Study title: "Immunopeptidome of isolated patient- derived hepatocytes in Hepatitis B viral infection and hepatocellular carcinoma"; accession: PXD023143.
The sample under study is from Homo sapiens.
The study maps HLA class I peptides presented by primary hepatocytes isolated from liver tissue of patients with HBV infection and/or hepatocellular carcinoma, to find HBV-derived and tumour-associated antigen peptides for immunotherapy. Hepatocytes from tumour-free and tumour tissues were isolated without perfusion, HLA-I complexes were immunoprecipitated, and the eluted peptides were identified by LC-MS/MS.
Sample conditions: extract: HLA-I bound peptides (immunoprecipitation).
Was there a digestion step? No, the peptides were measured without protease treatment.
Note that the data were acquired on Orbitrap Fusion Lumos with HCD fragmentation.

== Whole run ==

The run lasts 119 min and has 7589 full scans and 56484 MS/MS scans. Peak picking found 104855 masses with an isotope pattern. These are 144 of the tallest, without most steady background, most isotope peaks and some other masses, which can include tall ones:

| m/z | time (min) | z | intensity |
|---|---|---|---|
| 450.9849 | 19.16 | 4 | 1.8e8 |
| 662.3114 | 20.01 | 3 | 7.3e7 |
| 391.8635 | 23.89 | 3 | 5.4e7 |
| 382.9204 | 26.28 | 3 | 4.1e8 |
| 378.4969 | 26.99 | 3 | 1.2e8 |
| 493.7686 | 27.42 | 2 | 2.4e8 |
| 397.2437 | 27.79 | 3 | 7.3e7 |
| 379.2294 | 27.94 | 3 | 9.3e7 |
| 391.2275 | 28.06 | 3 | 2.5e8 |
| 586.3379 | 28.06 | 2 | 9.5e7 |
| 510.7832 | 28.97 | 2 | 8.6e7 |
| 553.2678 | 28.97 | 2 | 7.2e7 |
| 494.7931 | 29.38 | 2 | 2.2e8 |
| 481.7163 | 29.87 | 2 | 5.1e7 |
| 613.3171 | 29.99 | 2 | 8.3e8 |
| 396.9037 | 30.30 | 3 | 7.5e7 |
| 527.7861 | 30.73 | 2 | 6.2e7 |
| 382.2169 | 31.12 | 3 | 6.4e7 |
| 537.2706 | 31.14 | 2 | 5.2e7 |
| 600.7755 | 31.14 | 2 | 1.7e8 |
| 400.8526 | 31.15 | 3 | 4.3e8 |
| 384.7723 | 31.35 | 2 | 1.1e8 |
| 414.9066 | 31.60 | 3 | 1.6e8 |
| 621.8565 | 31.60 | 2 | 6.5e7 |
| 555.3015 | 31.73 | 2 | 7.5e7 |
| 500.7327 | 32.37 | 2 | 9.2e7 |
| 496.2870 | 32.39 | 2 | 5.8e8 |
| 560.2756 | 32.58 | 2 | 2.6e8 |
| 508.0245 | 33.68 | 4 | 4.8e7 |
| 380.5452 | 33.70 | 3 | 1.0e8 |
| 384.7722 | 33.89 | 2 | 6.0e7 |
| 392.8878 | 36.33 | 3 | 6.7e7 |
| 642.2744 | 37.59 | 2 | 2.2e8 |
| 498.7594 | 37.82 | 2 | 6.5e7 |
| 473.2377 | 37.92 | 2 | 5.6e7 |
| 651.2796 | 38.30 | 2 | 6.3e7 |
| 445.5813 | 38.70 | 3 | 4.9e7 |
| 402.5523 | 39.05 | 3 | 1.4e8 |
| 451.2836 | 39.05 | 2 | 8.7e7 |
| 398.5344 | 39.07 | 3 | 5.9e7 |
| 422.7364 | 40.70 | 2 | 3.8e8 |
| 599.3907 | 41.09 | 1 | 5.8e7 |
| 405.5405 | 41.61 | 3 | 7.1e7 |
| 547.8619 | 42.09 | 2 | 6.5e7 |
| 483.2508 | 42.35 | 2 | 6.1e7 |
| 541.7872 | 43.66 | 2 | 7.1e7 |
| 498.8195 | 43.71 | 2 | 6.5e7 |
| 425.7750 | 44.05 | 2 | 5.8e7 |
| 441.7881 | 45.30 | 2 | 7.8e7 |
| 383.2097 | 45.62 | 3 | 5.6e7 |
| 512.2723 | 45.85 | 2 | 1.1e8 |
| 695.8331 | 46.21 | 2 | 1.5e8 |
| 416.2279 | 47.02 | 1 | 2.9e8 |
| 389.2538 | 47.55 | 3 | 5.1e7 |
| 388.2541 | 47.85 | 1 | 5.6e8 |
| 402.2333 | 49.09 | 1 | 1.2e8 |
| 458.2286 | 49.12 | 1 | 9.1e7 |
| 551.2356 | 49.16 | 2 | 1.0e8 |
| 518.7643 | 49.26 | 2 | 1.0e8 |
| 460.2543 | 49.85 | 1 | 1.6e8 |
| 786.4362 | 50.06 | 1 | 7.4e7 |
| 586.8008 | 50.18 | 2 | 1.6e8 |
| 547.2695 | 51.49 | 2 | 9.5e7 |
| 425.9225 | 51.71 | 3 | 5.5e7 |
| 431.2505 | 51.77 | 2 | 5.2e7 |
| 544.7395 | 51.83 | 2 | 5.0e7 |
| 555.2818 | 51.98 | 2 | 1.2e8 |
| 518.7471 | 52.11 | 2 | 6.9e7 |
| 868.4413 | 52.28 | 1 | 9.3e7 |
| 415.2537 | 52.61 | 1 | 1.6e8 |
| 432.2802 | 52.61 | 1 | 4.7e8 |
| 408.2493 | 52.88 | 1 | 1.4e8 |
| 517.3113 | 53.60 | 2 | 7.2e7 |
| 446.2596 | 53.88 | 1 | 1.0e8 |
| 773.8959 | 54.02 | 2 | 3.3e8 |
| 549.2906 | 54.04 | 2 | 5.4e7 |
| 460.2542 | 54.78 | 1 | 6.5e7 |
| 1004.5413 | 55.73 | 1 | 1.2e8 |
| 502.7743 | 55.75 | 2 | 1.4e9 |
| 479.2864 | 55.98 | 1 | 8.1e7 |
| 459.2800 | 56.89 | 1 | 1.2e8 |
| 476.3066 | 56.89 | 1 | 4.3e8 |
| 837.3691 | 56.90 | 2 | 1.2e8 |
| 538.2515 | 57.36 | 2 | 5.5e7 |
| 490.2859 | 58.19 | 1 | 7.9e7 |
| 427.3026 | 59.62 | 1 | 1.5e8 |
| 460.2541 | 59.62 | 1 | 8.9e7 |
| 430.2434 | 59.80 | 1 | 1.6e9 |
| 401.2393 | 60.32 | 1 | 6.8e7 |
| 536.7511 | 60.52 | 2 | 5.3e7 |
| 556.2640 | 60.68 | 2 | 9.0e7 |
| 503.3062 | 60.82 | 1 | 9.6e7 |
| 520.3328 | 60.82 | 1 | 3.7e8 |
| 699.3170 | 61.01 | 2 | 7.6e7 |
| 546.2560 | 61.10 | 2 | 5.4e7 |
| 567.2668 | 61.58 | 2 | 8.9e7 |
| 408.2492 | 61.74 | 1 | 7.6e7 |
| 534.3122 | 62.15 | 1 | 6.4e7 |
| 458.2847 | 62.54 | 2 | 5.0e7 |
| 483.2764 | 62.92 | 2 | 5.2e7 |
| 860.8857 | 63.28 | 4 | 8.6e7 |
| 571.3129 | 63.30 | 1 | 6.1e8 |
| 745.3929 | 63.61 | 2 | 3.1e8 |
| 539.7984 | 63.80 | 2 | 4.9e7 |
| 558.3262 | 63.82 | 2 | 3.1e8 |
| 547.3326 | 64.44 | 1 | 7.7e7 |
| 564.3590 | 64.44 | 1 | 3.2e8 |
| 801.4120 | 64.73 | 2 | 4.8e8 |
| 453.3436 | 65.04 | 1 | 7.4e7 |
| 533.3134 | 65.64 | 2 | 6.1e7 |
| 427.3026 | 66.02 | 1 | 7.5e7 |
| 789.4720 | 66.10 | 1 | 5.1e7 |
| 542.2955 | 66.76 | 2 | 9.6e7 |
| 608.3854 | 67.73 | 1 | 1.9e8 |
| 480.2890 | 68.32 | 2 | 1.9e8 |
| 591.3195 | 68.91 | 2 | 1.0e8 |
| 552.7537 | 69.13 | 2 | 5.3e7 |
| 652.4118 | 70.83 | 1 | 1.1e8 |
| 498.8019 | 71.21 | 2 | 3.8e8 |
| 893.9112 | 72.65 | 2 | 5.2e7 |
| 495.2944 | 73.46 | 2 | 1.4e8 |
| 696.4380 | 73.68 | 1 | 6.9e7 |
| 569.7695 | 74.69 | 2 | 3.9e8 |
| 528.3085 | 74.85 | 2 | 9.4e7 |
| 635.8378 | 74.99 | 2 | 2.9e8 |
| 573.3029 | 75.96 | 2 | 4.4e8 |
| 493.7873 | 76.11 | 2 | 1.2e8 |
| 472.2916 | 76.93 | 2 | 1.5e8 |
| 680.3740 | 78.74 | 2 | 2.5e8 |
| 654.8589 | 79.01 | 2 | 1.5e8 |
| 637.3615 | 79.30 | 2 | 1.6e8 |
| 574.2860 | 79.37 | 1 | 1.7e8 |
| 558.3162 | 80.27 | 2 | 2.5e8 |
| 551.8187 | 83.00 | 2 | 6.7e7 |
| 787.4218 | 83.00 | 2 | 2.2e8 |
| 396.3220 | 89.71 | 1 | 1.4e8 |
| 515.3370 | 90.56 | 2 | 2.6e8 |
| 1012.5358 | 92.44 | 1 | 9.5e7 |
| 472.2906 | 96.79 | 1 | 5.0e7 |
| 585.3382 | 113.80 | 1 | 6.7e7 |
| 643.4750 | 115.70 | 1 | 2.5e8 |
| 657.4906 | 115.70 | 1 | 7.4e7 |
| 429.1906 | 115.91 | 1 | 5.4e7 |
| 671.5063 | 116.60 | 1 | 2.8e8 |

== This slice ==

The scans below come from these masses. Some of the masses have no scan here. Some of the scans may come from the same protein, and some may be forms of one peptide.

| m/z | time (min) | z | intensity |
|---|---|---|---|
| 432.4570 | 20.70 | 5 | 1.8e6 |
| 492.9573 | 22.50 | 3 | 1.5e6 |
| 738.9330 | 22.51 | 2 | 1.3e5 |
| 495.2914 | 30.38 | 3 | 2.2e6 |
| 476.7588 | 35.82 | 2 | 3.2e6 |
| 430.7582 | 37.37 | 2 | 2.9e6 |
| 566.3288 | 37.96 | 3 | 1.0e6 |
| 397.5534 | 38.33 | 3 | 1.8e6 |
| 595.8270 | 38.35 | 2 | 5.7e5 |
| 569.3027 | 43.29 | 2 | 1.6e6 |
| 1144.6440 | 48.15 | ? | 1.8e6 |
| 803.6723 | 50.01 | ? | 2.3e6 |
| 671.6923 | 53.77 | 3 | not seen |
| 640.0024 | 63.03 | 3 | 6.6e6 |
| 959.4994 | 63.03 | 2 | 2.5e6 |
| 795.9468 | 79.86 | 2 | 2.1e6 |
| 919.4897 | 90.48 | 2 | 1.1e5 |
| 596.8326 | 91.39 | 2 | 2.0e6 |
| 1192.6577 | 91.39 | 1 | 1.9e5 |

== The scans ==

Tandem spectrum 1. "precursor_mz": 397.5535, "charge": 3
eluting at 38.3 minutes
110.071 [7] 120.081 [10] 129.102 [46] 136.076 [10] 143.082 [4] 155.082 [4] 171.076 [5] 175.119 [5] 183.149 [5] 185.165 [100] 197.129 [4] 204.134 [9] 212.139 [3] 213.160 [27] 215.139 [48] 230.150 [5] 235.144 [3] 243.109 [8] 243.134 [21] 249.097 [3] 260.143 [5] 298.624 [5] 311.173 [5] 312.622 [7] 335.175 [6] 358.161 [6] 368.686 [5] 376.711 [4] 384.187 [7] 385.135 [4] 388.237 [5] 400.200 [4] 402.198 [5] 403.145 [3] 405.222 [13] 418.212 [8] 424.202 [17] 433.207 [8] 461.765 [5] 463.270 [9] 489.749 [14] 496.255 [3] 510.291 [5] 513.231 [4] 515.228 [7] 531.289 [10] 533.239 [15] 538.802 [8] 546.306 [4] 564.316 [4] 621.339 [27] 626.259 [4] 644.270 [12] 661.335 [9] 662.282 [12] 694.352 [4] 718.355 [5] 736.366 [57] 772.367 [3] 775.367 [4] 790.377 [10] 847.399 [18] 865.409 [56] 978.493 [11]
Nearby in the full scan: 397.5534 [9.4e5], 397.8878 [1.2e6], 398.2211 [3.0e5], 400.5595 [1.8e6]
Top hit: IVLEDGTKMKG (confidence 99%)
Source protein: Carbamoyl-phosphate synthase [ammonia], mitochondrial (CPS1, P31327)
Labelled peaks: y2 (204.13) | y3 (335.18) | y4 (463.27) | y5 (564.32) | y6 (621.34) | y6++ (311.17) | y7 (736.37) | y7++ (368.69) | y8 (865.41) | y8++ (433.21) | y9 (978.49) | y9++ (489.75) | b2 (213.16) | y5-H2O (546.31) | y7-H2O (718.36) | y8-H2O (847.40) | y8-H2O++ (424.20) | a2 (185.17) | internal TK-H2O (212.14) | internal LE-CO (215.14) | internal TK (230.15) | internal LE (243.13) | internal KM (260.14) | internal LED (358.16) | internal KMK (388.24) | internal DGTK (402.20) | internal EDGT (403.15) | internal GTKM (418.21)

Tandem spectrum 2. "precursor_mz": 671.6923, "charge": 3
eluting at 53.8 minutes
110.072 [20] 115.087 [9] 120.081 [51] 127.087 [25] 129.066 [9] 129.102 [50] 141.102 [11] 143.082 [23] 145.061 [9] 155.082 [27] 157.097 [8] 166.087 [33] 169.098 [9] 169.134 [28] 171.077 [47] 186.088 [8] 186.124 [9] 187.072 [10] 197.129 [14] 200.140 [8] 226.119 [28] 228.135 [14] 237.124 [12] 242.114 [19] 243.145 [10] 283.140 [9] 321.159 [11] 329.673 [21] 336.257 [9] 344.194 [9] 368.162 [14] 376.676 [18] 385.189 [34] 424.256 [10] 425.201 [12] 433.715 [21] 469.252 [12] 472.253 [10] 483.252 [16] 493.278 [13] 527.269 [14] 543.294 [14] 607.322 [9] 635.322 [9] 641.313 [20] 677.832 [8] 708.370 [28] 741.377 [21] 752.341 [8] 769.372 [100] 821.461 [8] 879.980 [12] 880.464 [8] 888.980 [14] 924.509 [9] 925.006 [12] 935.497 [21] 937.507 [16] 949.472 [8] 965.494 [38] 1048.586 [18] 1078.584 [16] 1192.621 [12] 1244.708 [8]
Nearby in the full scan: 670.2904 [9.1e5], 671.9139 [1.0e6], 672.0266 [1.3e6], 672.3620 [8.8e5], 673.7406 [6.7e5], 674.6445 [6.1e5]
Top hit: ANRGQNQPVLNITNKQAF (confidence 99%)
Source protein: Carbamoyl-phosphate synthase [ammonia], mitochondrial (CPS1, P31327)
Labelled peaks: y1 (166.09) | y2 (237.12) | y4 (493.28) | y5 (607.32) | y6 (708.37) | y7 (821.46) | y8 (935.50) | y9 (1048.59) | y11 (1244.71) | b2 (186.09) | b5 (527.27) | b6 (641.31) | b6++ (321.16) | b7 (769.37) | b7++ (385.19) | b8++ (433.72) | b9 (965.49) | b9++ (483.25) | b10 (1078.58) | b11 (1192.62) | b16++ (888.98) | b7-NH3 (752.34) | b7-NH3++ (376.68) | b8-NH3++ (425.20) | b16-H2O++ (879.98) | b16-NH3++ (880.46) | a7 (741.38) | internal PV-CO (169.13) | internal PV (197.13) | internal LN-CO (200.14) | internal QP (226.12) | internal LN (228.14) | internal NK (243.15) | internal TNK (344.19) | internal PVLN (424.26) | internal TNKQ (472.25) | immonium F (120.08)

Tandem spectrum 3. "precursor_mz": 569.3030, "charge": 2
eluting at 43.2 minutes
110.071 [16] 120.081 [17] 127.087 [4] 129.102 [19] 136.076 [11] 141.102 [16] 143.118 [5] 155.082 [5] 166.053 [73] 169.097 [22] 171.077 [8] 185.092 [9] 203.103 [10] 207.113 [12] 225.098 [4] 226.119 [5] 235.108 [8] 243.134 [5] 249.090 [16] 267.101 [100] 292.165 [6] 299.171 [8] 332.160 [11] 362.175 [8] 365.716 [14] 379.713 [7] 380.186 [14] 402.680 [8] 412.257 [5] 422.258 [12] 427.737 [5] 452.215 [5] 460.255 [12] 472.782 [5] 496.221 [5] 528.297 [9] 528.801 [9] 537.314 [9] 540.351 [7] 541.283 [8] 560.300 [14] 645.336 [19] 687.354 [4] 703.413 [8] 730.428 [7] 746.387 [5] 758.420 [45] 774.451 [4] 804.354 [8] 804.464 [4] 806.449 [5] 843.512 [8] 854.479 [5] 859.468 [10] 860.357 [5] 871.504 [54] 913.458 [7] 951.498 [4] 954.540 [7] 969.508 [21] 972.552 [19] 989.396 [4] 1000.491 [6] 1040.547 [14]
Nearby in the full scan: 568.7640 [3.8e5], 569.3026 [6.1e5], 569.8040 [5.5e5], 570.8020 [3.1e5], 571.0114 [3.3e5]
Top hit: PAYKGQILTM[Oxidation] (confidence 99%)
Source protein: Carbamoyl-phosphate synthase [ammonia], mitochondrial (CPS1, P31327)
Labelled peaks: y1 (166.05) | y2 (267.10) | y3 (380.19) | y7 (806.45) | y8 (969.51) | y9 (1040.55) | b2 (169.10) | b3 (332.16) | b4 (460.26) | b6 (645.34) | b7 (758.42) | b7++ (379.71) | b8 (871.50) | b9 (972.55) | y2-CH4SO (203.10) | y2-H2O (249.09) | y3-H2O (362.18) | y8-H2O (951.50) | b8-NH3 (854.48) | b9-H2O (954.54) | a2 (141.10) | a7 (730.43) | a8 (843.51) | p-H2O++ (560.30) | internal AY-CO (207.11) | internal AY (235.11) | internal YK (292.17) | internal GQI (299.17) | internal GQIL (412.26) | immonium Y (136.08)

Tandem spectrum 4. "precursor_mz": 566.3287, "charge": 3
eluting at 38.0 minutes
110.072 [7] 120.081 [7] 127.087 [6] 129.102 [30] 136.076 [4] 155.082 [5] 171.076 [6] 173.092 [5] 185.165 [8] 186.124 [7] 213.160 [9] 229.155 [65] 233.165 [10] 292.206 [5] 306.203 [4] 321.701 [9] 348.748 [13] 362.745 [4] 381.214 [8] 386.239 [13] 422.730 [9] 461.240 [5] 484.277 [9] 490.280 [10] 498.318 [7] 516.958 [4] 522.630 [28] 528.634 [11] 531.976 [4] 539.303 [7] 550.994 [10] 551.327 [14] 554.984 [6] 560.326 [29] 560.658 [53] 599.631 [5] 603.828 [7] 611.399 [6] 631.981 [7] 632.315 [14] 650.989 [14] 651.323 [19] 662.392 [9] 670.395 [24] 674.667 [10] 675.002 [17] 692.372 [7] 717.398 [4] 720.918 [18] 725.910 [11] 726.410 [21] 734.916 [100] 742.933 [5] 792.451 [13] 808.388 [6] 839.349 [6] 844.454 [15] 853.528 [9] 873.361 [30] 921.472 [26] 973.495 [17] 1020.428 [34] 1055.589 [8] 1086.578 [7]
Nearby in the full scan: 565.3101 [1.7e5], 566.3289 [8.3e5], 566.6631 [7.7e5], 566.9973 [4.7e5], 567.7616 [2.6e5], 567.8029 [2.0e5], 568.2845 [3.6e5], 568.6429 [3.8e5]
Top hit: NVRKILESDRKEPL (confidence 99%)
Source protein: Carbamoyl-phosphate synthase [ammonia], mitochondrial (CPS1, P31327)
Labelled peaks: y2 (229.16) | y5++ (321.70) | y7 (844.45) | y7++ (422.73) | y8 (973.50) | y9 (1086.58) | b4 (498.32) | b5 (611.40) | b5++ (306.20) | b6++ (362.75) | b7 (853.53) | b9 (1055.59) | b11++ (670.40) | b12++ (734.92) | b12-H2O++ (725.91) | a2 (186.12) | p-H2O+++ (560.33) | p-NH3+++ (560.66)

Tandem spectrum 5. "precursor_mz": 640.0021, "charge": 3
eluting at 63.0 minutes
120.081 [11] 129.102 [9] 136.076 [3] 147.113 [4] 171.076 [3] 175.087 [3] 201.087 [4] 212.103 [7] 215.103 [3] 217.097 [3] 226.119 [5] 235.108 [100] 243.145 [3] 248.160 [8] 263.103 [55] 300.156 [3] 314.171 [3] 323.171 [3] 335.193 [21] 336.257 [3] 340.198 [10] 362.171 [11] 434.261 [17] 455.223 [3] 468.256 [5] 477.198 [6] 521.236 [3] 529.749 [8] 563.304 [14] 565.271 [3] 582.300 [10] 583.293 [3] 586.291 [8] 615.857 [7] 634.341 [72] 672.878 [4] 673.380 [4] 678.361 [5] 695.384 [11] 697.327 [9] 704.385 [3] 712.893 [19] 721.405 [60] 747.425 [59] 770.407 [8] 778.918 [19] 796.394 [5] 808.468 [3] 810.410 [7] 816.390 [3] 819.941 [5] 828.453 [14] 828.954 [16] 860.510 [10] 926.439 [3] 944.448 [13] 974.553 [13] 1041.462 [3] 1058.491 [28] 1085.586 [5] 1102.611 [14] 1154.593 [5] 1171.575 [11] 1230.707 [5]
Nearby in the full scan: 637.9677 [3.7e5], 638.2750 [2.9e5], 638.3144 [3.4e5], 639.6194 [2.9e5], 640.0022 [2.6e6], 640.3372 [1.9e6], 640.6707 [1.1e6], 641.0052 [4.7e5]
Top hit: DFVDPNKQNLIAEVSTK (confidence 99%)
Source protein: Carbamoyl-phosphate synthase [ammonia], mitochondrial (CPS1, P31327)
Labelled peaks: y1 (147.11) | y2 (248.16) | y3 (335.19) | y4 (434.26) | y5 (563.30) | y6 (634.34) | y7 (747.43) | y8 (860.51) | y9 (974.55) | y10 (1102.61) | y11 (1230.71) | y11++ (615.86) | y12++ (672.88) | y13++ (721.41) | y14++ (778.92) | y15++ (828.45) | b2 (263.10) | b3 (362.17) | b4 (477.20) | b7 (816.39) | b8 (944.45) | b9 (1058.49) | b9++ (529.75) | b10 (1171.58) | b10++ (586.29) | y1-H2O (129.10) | y10-NH3 (1085.59) | y13-NH3++ (712.89) | y14-NH3++ (770.41) | y15-NH3++ (819.94) | b8-H2O (926.44) | b9-NH3 (1041.46) | b9-NH3++ (521.24) | a2 (235.11) | internal AE (201.09) | internal PN (212.10) | internal VD (215.10) | internal NK (243.15) | internal AEV (300.16) | internal IAE (314.17) | internal PNK (340.20) | internal DPNK (455.22) | internal PNKQ (468.26) | internal PNKQN (582.30) | internal PNKQNL (695.38) | immonium F (120.08) | y12++ 13C (673.38) | y15++ 13C (828.95)

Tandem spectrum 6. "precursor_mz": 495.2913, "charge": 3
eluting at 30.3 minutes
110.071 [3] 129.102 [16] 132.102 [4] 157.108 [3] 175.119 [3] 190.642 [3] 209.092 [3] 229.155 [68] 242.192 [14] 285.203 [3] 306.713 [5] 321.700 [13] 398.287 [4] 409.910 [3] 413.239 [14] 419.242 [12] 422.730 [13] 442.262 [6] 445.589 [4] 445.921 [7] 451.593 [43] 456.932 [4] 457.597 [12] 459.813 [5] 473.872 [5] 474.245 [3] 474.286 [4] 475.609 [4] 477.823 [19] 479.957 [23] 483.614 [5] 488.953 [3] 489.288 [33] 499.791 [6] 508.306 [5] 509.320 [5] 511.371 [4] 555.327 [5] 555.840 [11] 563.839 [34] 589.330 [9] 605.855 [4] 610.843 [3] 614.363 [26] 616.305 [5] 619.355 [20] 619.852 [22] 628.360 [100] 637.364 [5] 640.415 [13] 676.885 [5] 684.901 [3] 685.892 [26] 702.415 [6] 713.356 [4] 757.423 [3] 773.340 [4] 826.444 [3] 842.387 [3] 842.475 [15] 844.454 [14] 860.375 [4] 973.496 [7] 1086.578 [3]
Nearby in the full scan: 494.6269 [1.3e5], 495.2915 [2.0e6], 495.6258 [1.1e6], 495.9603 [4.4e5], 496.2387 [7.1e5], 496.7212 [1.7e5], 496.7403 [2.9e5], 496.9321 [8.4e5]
Compared with scan 4, this peptide measures about 213.11 Da lighter. The peaks in common include that scan's y2, y5++, y7, y7++, y8 and y9. Shifted by that mass, divided by the ion's charge: that scan's b4 to 285.20 (b2 here), b5 to 398.29 (b3 here), b7 to 640.42 (b5 here), b9 to 842.48 (b7 here), b11++ to 563.84 (b9++ here).
Top hit: RKILESDRKEPL (confidence 99%)
Source protein: Carbamoyl-phosphate synthase [ammonia], mitochondrial (CPS1, P31327)
Labelled peaks: y1 (132.10) | y2 (229.16) | y5++ (321.70) | y6 (757.42) | y7 (844.45) | y7++ (422.73) | y8 (973.50) | y9 (1086.58) | b2 (285.20) | b3 (398.29) | b4 (511.37) | b5 (640.42) | b7 (842.48) | b8++ (499.79) | b9++ (563.84) | b10++ (628.36) | b11++ (676.89) | y7-H2O (826.44) | b3-H2O++ (190.64) | b9-NH3++ (555.33) | b10-H2O++ (619.36) | b10-NH3++ (619.85) | p-H2O+++ (489.29)

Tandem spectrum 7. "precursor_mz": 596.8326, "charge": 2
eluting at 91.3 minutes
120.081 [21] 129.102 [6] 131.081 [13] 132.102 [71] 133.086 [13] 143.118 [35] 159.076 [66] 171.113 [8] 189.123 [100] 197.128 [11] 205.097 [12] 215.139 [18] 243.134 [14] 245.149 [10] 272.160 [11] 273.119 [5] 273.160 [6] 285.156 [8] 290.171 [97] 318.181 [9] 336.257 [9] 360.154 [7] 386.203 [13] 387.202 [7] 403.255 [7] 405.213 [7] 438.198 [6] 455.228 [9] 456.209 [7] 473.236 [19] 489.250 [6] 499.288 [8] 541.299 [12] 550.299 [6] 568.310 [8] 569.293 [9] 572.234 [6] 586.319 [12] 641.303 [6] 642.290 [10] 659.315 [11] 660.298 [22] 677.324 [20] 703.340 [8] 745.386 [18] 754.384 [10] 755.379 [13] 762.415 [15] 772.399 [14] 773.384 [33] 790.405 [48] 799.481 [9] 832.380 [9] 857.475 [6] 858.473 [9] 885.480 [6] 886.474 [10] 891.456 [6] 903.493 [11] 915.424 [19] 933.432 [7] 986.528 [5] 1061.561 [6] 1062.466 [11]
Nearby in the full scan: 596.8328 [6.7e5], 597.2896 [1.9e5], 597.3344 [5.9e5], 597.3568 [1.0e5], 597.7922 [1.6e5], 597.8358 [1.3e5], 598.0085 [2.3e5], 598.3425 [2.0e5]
Top hit: FGISTGNLITGL (confidence 99%)
Source protein: Carbamoyl-phosphate synthase [ammonia], mitochondrial (CPS1, P31327)
Labelled peaks: y1 (132.10) | y2 (189.12) | y3 (290.17) | y4 (403.26) | b2 (205.10) | b3 (318.18) | b4 (405.21) | b7 (677.32) | b8 (790.41) | b9 (903.49) | b11 (1061.56) | y2-H2O (171.11) | y3-H2O (272.16) | y9-H2O (857.48) | b4-H2O (387.20) | b7-H2O (659.32) | b7-NH3 (660.30) | b8-H2O (772.40) | b8-NH3 (773.38) | b9-H2O (885.48) | b9-NH3 (886.47) | b10-H2O (986.53) | a8 (762.42) | internal TG-CO (131.08) | internal TG (159.08) | internal IT-H2O (197.13) | internal IT (215.14) | internal TGN (273.12) | internal GNL (285.16) | internal STGN (360.15) | internal TGNL (386.20) | immonium F (120.08)

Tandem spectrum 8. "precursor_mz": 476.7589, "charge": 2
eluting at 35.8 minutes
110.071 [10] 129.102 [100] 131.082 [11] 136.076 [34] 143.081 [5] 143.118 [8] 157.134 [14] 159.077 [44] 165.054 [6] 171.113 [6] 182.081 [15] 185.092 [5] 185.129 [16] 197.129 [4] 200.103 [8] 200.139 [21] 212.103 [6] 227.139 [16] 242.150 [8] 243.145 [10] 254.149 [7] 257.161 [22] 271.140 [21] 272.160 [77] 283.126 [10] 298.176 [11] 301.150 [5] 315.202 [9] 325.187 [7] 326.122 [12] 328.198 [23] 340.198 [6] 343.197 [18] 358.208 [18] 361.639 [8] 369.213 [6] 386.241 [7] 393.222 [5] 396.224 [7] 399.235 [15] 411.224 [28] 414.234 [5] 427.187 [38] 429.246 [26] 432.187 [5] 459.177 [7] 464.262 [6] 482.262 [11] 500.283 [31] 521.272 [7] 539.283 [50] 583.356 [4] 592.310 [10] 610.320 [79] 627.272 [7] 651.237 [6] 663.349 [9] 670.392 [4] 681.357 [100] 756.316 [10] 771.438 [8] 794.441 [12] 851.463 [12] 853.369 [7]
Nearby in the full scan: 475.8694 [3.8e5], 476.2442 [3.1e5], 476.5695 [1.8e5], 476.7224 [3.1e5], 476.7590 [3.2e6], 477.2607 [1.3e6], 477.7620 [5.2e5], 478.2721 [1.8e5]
Top hit: TGLAAGAKTY (confidence 99%)
Source protein: Carbamoyl-phosphate synthase [ammonia], mitochondrial (CPS1, P31327)
Labelled peaks: y1 (182.08) | y2 (283.13) | y3 (411.22) | y4 (482.26) | y5 (539.28) | y6 (610.32) | y7 (681.36) | y8 (794.44) | y9 (851.46) | b2 (159.08) | b3 (272.16) | b4 (343.20) | b5 (414.23) | b8 (670.39) | b9 (771.44) | y5-H2O (521.27) | y6-H2O (592.31) | y7-H2O (663.35) | b3-H2O (254.15) | b4-H2O (325.19) | b5-H2O (396.22) | a2 (131.08) | a4 (315.20) | a5 (386.24) | internal AA (143.08) | internal GL-CO (143.12) | internal LA-CO (157.13) | internal GL (171.11) | internal LA (185.13) | internal AAG (200.10) | internal AK (200.14) | internal GLA (242.15) | internal GAK (257.16) | internal AAGA (271.14) | internal AGAK (328.20) | internal GAKT (358.21) | immonium Y (136.08)
Likely interfering peptide: VPEDDGHAL, 2+, precursor 476.72. Ions: b2 (197.13) | y3 (340.20) | y6 (627.27) | y7 (756.32) | y8 (853.37)

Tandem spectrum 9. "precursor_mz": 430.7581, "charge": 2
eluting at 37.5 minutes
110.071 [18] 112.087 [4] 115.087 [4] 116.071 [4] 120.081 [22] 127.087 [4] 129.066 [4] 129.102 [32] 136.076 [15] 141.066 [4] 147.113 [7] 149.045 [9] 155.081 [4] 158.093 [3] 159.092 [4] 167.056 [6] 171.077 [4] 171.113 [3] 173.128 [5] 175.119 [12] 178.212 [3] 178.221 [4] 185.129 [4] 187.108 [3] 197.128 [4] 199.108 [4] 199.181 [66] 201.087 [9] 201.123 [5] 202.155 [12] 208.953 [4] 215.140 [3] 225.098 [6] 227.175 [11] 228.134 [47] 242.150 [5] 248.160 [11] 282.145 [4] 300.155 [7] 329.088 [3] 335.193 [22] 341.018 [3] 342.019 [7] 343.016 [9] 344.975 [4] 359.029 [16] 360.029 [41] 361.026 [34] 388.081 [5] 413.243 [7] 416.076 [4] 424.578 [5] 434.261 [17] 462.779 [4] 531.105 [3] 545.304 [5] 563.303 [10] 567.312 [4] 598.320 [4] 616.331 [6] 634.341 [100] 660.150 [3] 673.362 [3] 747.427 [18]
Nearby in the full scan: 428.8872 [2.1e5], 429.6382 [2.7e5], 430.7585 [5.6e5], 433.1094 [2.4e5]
Against scan 5, the neutral mass is about 1057.48 Da lighter. Shared peaks include that scan's y1, y2, y3, y4, y5, y6 and y7.
Top hit: LIAEVSTK (confidence 99%)
Source protein: Carbamoyl-phosphate synthase [ammonia], mitochondrial (CPS1, P31327)
Labelled peaks: y1 (147.11) | y2 (248.16) | y3 (335.19) | y4 (434.26) | y5 (563.30) | y6 (634.34) | y7 (747.43) | b2 (227.18) | y1-H2O (129.10) | y6-H2O (616.33) | a2 (199.18) | internal AEV-H2O (282.15) | internal AEV (300.16) | internal IAEV (413.24)

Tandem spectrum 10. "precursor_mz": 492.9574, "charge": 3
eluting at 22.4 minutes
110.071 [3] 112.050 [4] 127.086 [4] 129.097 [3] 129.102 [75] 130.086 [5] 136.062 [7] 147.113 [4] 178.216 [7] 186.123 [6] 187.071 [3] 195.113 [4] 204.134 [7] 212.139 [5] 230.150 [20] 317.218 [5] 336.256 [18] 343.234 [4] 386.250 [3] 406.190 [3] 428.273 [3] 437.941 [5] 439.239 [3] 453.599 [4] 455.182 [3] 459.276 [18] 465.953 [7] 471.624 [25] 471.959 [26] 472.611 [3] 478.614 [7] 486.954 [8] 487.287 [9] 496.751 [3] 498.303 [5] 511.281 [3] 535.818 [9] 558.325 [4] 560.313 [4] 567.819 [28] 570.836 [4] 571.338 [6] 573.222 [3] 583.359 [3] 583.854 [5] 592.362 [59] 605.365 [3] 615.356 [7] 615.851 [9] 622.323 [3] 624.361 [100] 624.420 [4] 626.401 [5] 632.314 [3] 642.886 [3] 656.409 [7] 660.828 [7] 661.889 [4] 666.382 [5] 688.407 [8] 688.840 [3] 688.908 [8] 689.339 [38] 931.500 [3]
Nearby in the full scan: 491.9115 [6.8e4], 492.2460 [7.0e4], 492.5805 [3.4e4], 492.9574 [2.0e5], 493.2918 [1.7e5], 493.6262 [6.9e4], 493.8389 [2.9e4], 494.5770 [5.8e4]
Top hit: TKIIRDKGTM[Oxidation]LGK (confidence 99%)
Source protein: Carbamoyl-phosphate synthase [ammonia], mitochondrial (CPS1, P31327)
Labelled peaks: y1 (147.11) | y2 (204.13) | y3 (317.22) | y6 (622.32) | y9++ (511.28) | y10++ (567.82) | y11++ (624.36) | y12++ (688.41) | y12+++ (459.28) | b2 (230.15) | b3 (343.23) | b7++ (428.27) | y1-H2O (129.10) | y1-NH3 (130.09) | y2-H2O (186.12) | y6-CH4SO (558.33) | y10-CH4SO++ (535.82) | y11-CH4SO++ (592.36) | y11-H2O++ (615.36) | y11-NH3++ (615.85) | y12-CH4SO++ (656.41) | b2-H2O (212.14) | b9-H2O++ (498.30) | p-CH4SO+++ (471.62) | p-H2O+++ (486.95) | p-NH3+++ (487.29) | p-CH4SO+++ 13C (471.96) | y12++ 13C (688.91)

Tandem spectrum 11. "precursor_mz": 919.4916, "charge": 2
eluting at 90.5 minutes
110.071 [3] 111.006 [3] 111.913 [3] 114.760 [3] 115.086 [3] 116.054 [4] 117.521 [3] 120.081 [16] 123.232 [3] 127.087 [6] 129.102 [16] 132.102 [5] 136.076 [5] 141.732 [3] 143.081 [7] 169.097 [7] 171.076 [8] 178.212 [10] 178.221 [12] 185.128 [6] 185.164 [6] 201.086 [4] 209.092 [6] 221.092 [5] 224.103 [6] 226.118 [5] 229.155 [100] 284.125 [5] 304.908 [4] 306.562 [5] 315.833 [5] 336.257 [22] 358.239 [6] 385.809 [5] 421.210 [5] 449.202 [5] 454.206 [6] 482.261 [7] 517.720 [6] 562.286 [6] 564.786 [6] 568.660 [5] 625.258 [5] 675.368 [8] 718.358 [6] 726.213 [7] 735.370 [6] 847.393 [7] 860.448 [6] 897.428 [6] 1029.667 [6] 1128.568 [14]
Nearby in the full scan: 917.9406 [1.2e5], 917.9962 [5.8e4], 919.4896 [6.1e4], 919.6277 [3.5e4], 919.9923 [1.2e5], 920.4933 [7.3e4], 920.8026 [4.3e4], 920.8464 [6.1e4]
Top hit: YDGILIAGGPGNPALAEPL (confidence 90%)
Source protein: Carbamoyl-phosphate synthase [ammonia], mitochondrial (CPS1, P31327)
Labelled peaks: y1 (132.10) | y2 (229.16) | b4 (449.20) | b5 (562.29) | b6 (675.37) | b9 (860.45) | b12 (1128.57) | a4 (421.21) | internal PALAE (482.26) | immonium Y (136.08)

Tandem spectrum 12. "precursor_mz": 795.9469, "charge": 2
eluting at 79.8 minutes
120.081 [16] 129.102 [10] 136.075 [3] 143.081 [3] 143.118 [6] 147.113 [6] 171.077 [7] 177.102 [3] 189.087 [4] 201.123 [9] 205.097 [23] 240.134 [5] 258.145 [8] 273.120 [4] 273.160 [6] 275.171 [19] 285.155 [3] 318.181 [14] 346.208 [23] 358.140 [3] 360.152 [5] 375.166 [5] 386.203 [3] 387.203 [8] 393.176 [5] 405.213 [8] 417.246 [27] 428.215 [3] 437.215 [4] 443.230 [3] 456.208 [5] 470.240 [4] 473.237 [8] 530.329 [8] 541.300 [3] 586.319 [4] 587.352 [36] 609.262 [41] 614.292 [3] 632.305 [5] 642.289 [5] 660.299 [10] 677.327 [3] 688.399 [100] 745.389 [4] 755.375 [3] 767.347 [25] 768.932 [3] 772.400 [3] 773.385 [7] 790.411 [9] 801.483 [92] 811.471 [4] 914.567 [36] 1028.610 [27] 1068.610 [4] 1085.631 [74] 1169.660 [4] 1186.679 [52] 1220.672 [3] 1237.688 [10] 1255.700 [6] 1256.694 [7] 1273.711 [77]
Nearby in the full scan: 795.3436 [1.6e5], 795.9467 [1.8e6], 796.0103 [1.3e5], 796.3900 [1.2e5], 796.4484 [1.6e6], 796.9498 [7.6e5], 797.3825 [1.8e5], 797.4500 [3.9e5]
Against scan 7, this peptide measures about 398.23 Da heavier. Recurring here: scan 7's b2, b3, b4, b7 and b8. Moved by the same mass: that scan's y1 to 530.33 (y6 here), y2 to 587.35 (y7 here), y3 to 688.40 (y8 here), y4 to 801.48 (y9 here).
Top hit: FGISTGNLITGLAAGAK (confidence 99%)
Source protein: Carbamoyl-phosphate synthase [ammonia], mitochondrial (CPS1, P31327)
Labelled peaks: y1 (147.11) | y3 (275.17) | y4 (346.21) | y5 (417.25) | y6 (530.33) | y7 (587.35) | y8 (688.40) | y9 (801.48) | y10 (914.57) | y11 (1028.61) | y12 (1085.63) | y13 (1186.68) | y14 (1273.71) | b2 (205.10) | b3 (318.18) | b4 (405.21) | b7 (677.33) | b8 (790.41) | y1-H2O (129.10) | y2-NH3 (201.12) | y3-NH3 (258.15) | y12-NH3 (1068.61) | y13-NH3 (1169.66) | y14-H2O (1255.70) | y14-NH3 (1256.69) | b4-H2O (387.20) | b7-NH3 (660.30) | b8-H2O (772.40) | b8-NH3 (773.39) | a2 (177.10) | internal AA (143.08) | internal ST-H2O (171.08) | internal ST (189.09) | internal TGN (273.12) | internal GNL (285.16) | internal STGN (360.15) | internal TGNL (386.20) | immonium F (120.08)

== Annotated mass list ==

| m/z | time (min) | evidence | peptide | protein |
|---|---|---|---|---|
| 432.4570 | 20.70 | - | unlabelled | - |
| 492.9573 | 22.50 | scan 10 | TKIIRDKGTM[Oxidation]LGK | CPS1 |
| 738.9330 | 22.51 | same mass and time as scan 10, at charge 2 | TKIIRDKGTM[Oxidation]LGK | CPS1 |
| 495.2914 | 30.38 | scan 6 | RKILESDRKEPL | CPS1 |
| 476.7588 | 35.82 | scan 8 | TGLAAGAKTY | CPS1 |
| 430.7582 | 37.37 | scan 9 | LIAEVSTK | CPS1 |
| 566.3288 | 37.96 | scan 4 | NVRKILESDRKEPL | CPS1 |
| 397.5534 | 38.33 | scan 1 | IVLEDGTKMKG | CPS1 |
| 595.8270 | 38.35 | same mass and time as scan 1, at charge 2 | IVLEDGTKMKG | CPS1 |
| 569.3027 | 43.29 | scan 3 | PAYKGQILTM[Oxidation] | CPS1 |
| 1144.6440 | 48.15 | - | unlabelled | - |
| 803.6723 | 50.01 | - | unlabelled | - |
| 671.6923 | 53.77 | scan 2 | ANRGQNQPVLNITNKQAF | CPS1 |
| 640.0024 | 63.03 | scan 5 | DFVDPNKQNLIAEVSTK | CPS1 |
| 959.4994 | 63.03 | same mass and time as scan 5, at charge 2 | DFVDPNKQNLIAEVSTK | CPS1 |
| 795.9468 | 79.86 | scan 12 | FGISTGNLITGLAAGAK | CPS1 |
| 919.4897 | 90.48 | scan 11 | YDGILIAGGPGNPALAEPL | CPS1 |
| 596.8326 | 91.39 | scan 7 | FGISTGNLITGL | CPS1 |
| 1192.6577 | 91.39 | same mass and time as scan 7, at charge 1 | FGISTGNLITGL | CPS1 |

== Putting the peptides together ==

- Scans 1, 2, 3, 4, 5, 6, 7, 8, 9, 10, 11 and 12: 12 peptides of Carbamoyl-phosphate synthase [ammonia], mitochondrial (CPS1, P31327). These scans cover residues 48-58, 87-96, 170-182, 191-207, 256-274, 277-309 and 314-331 of its 1500 residues.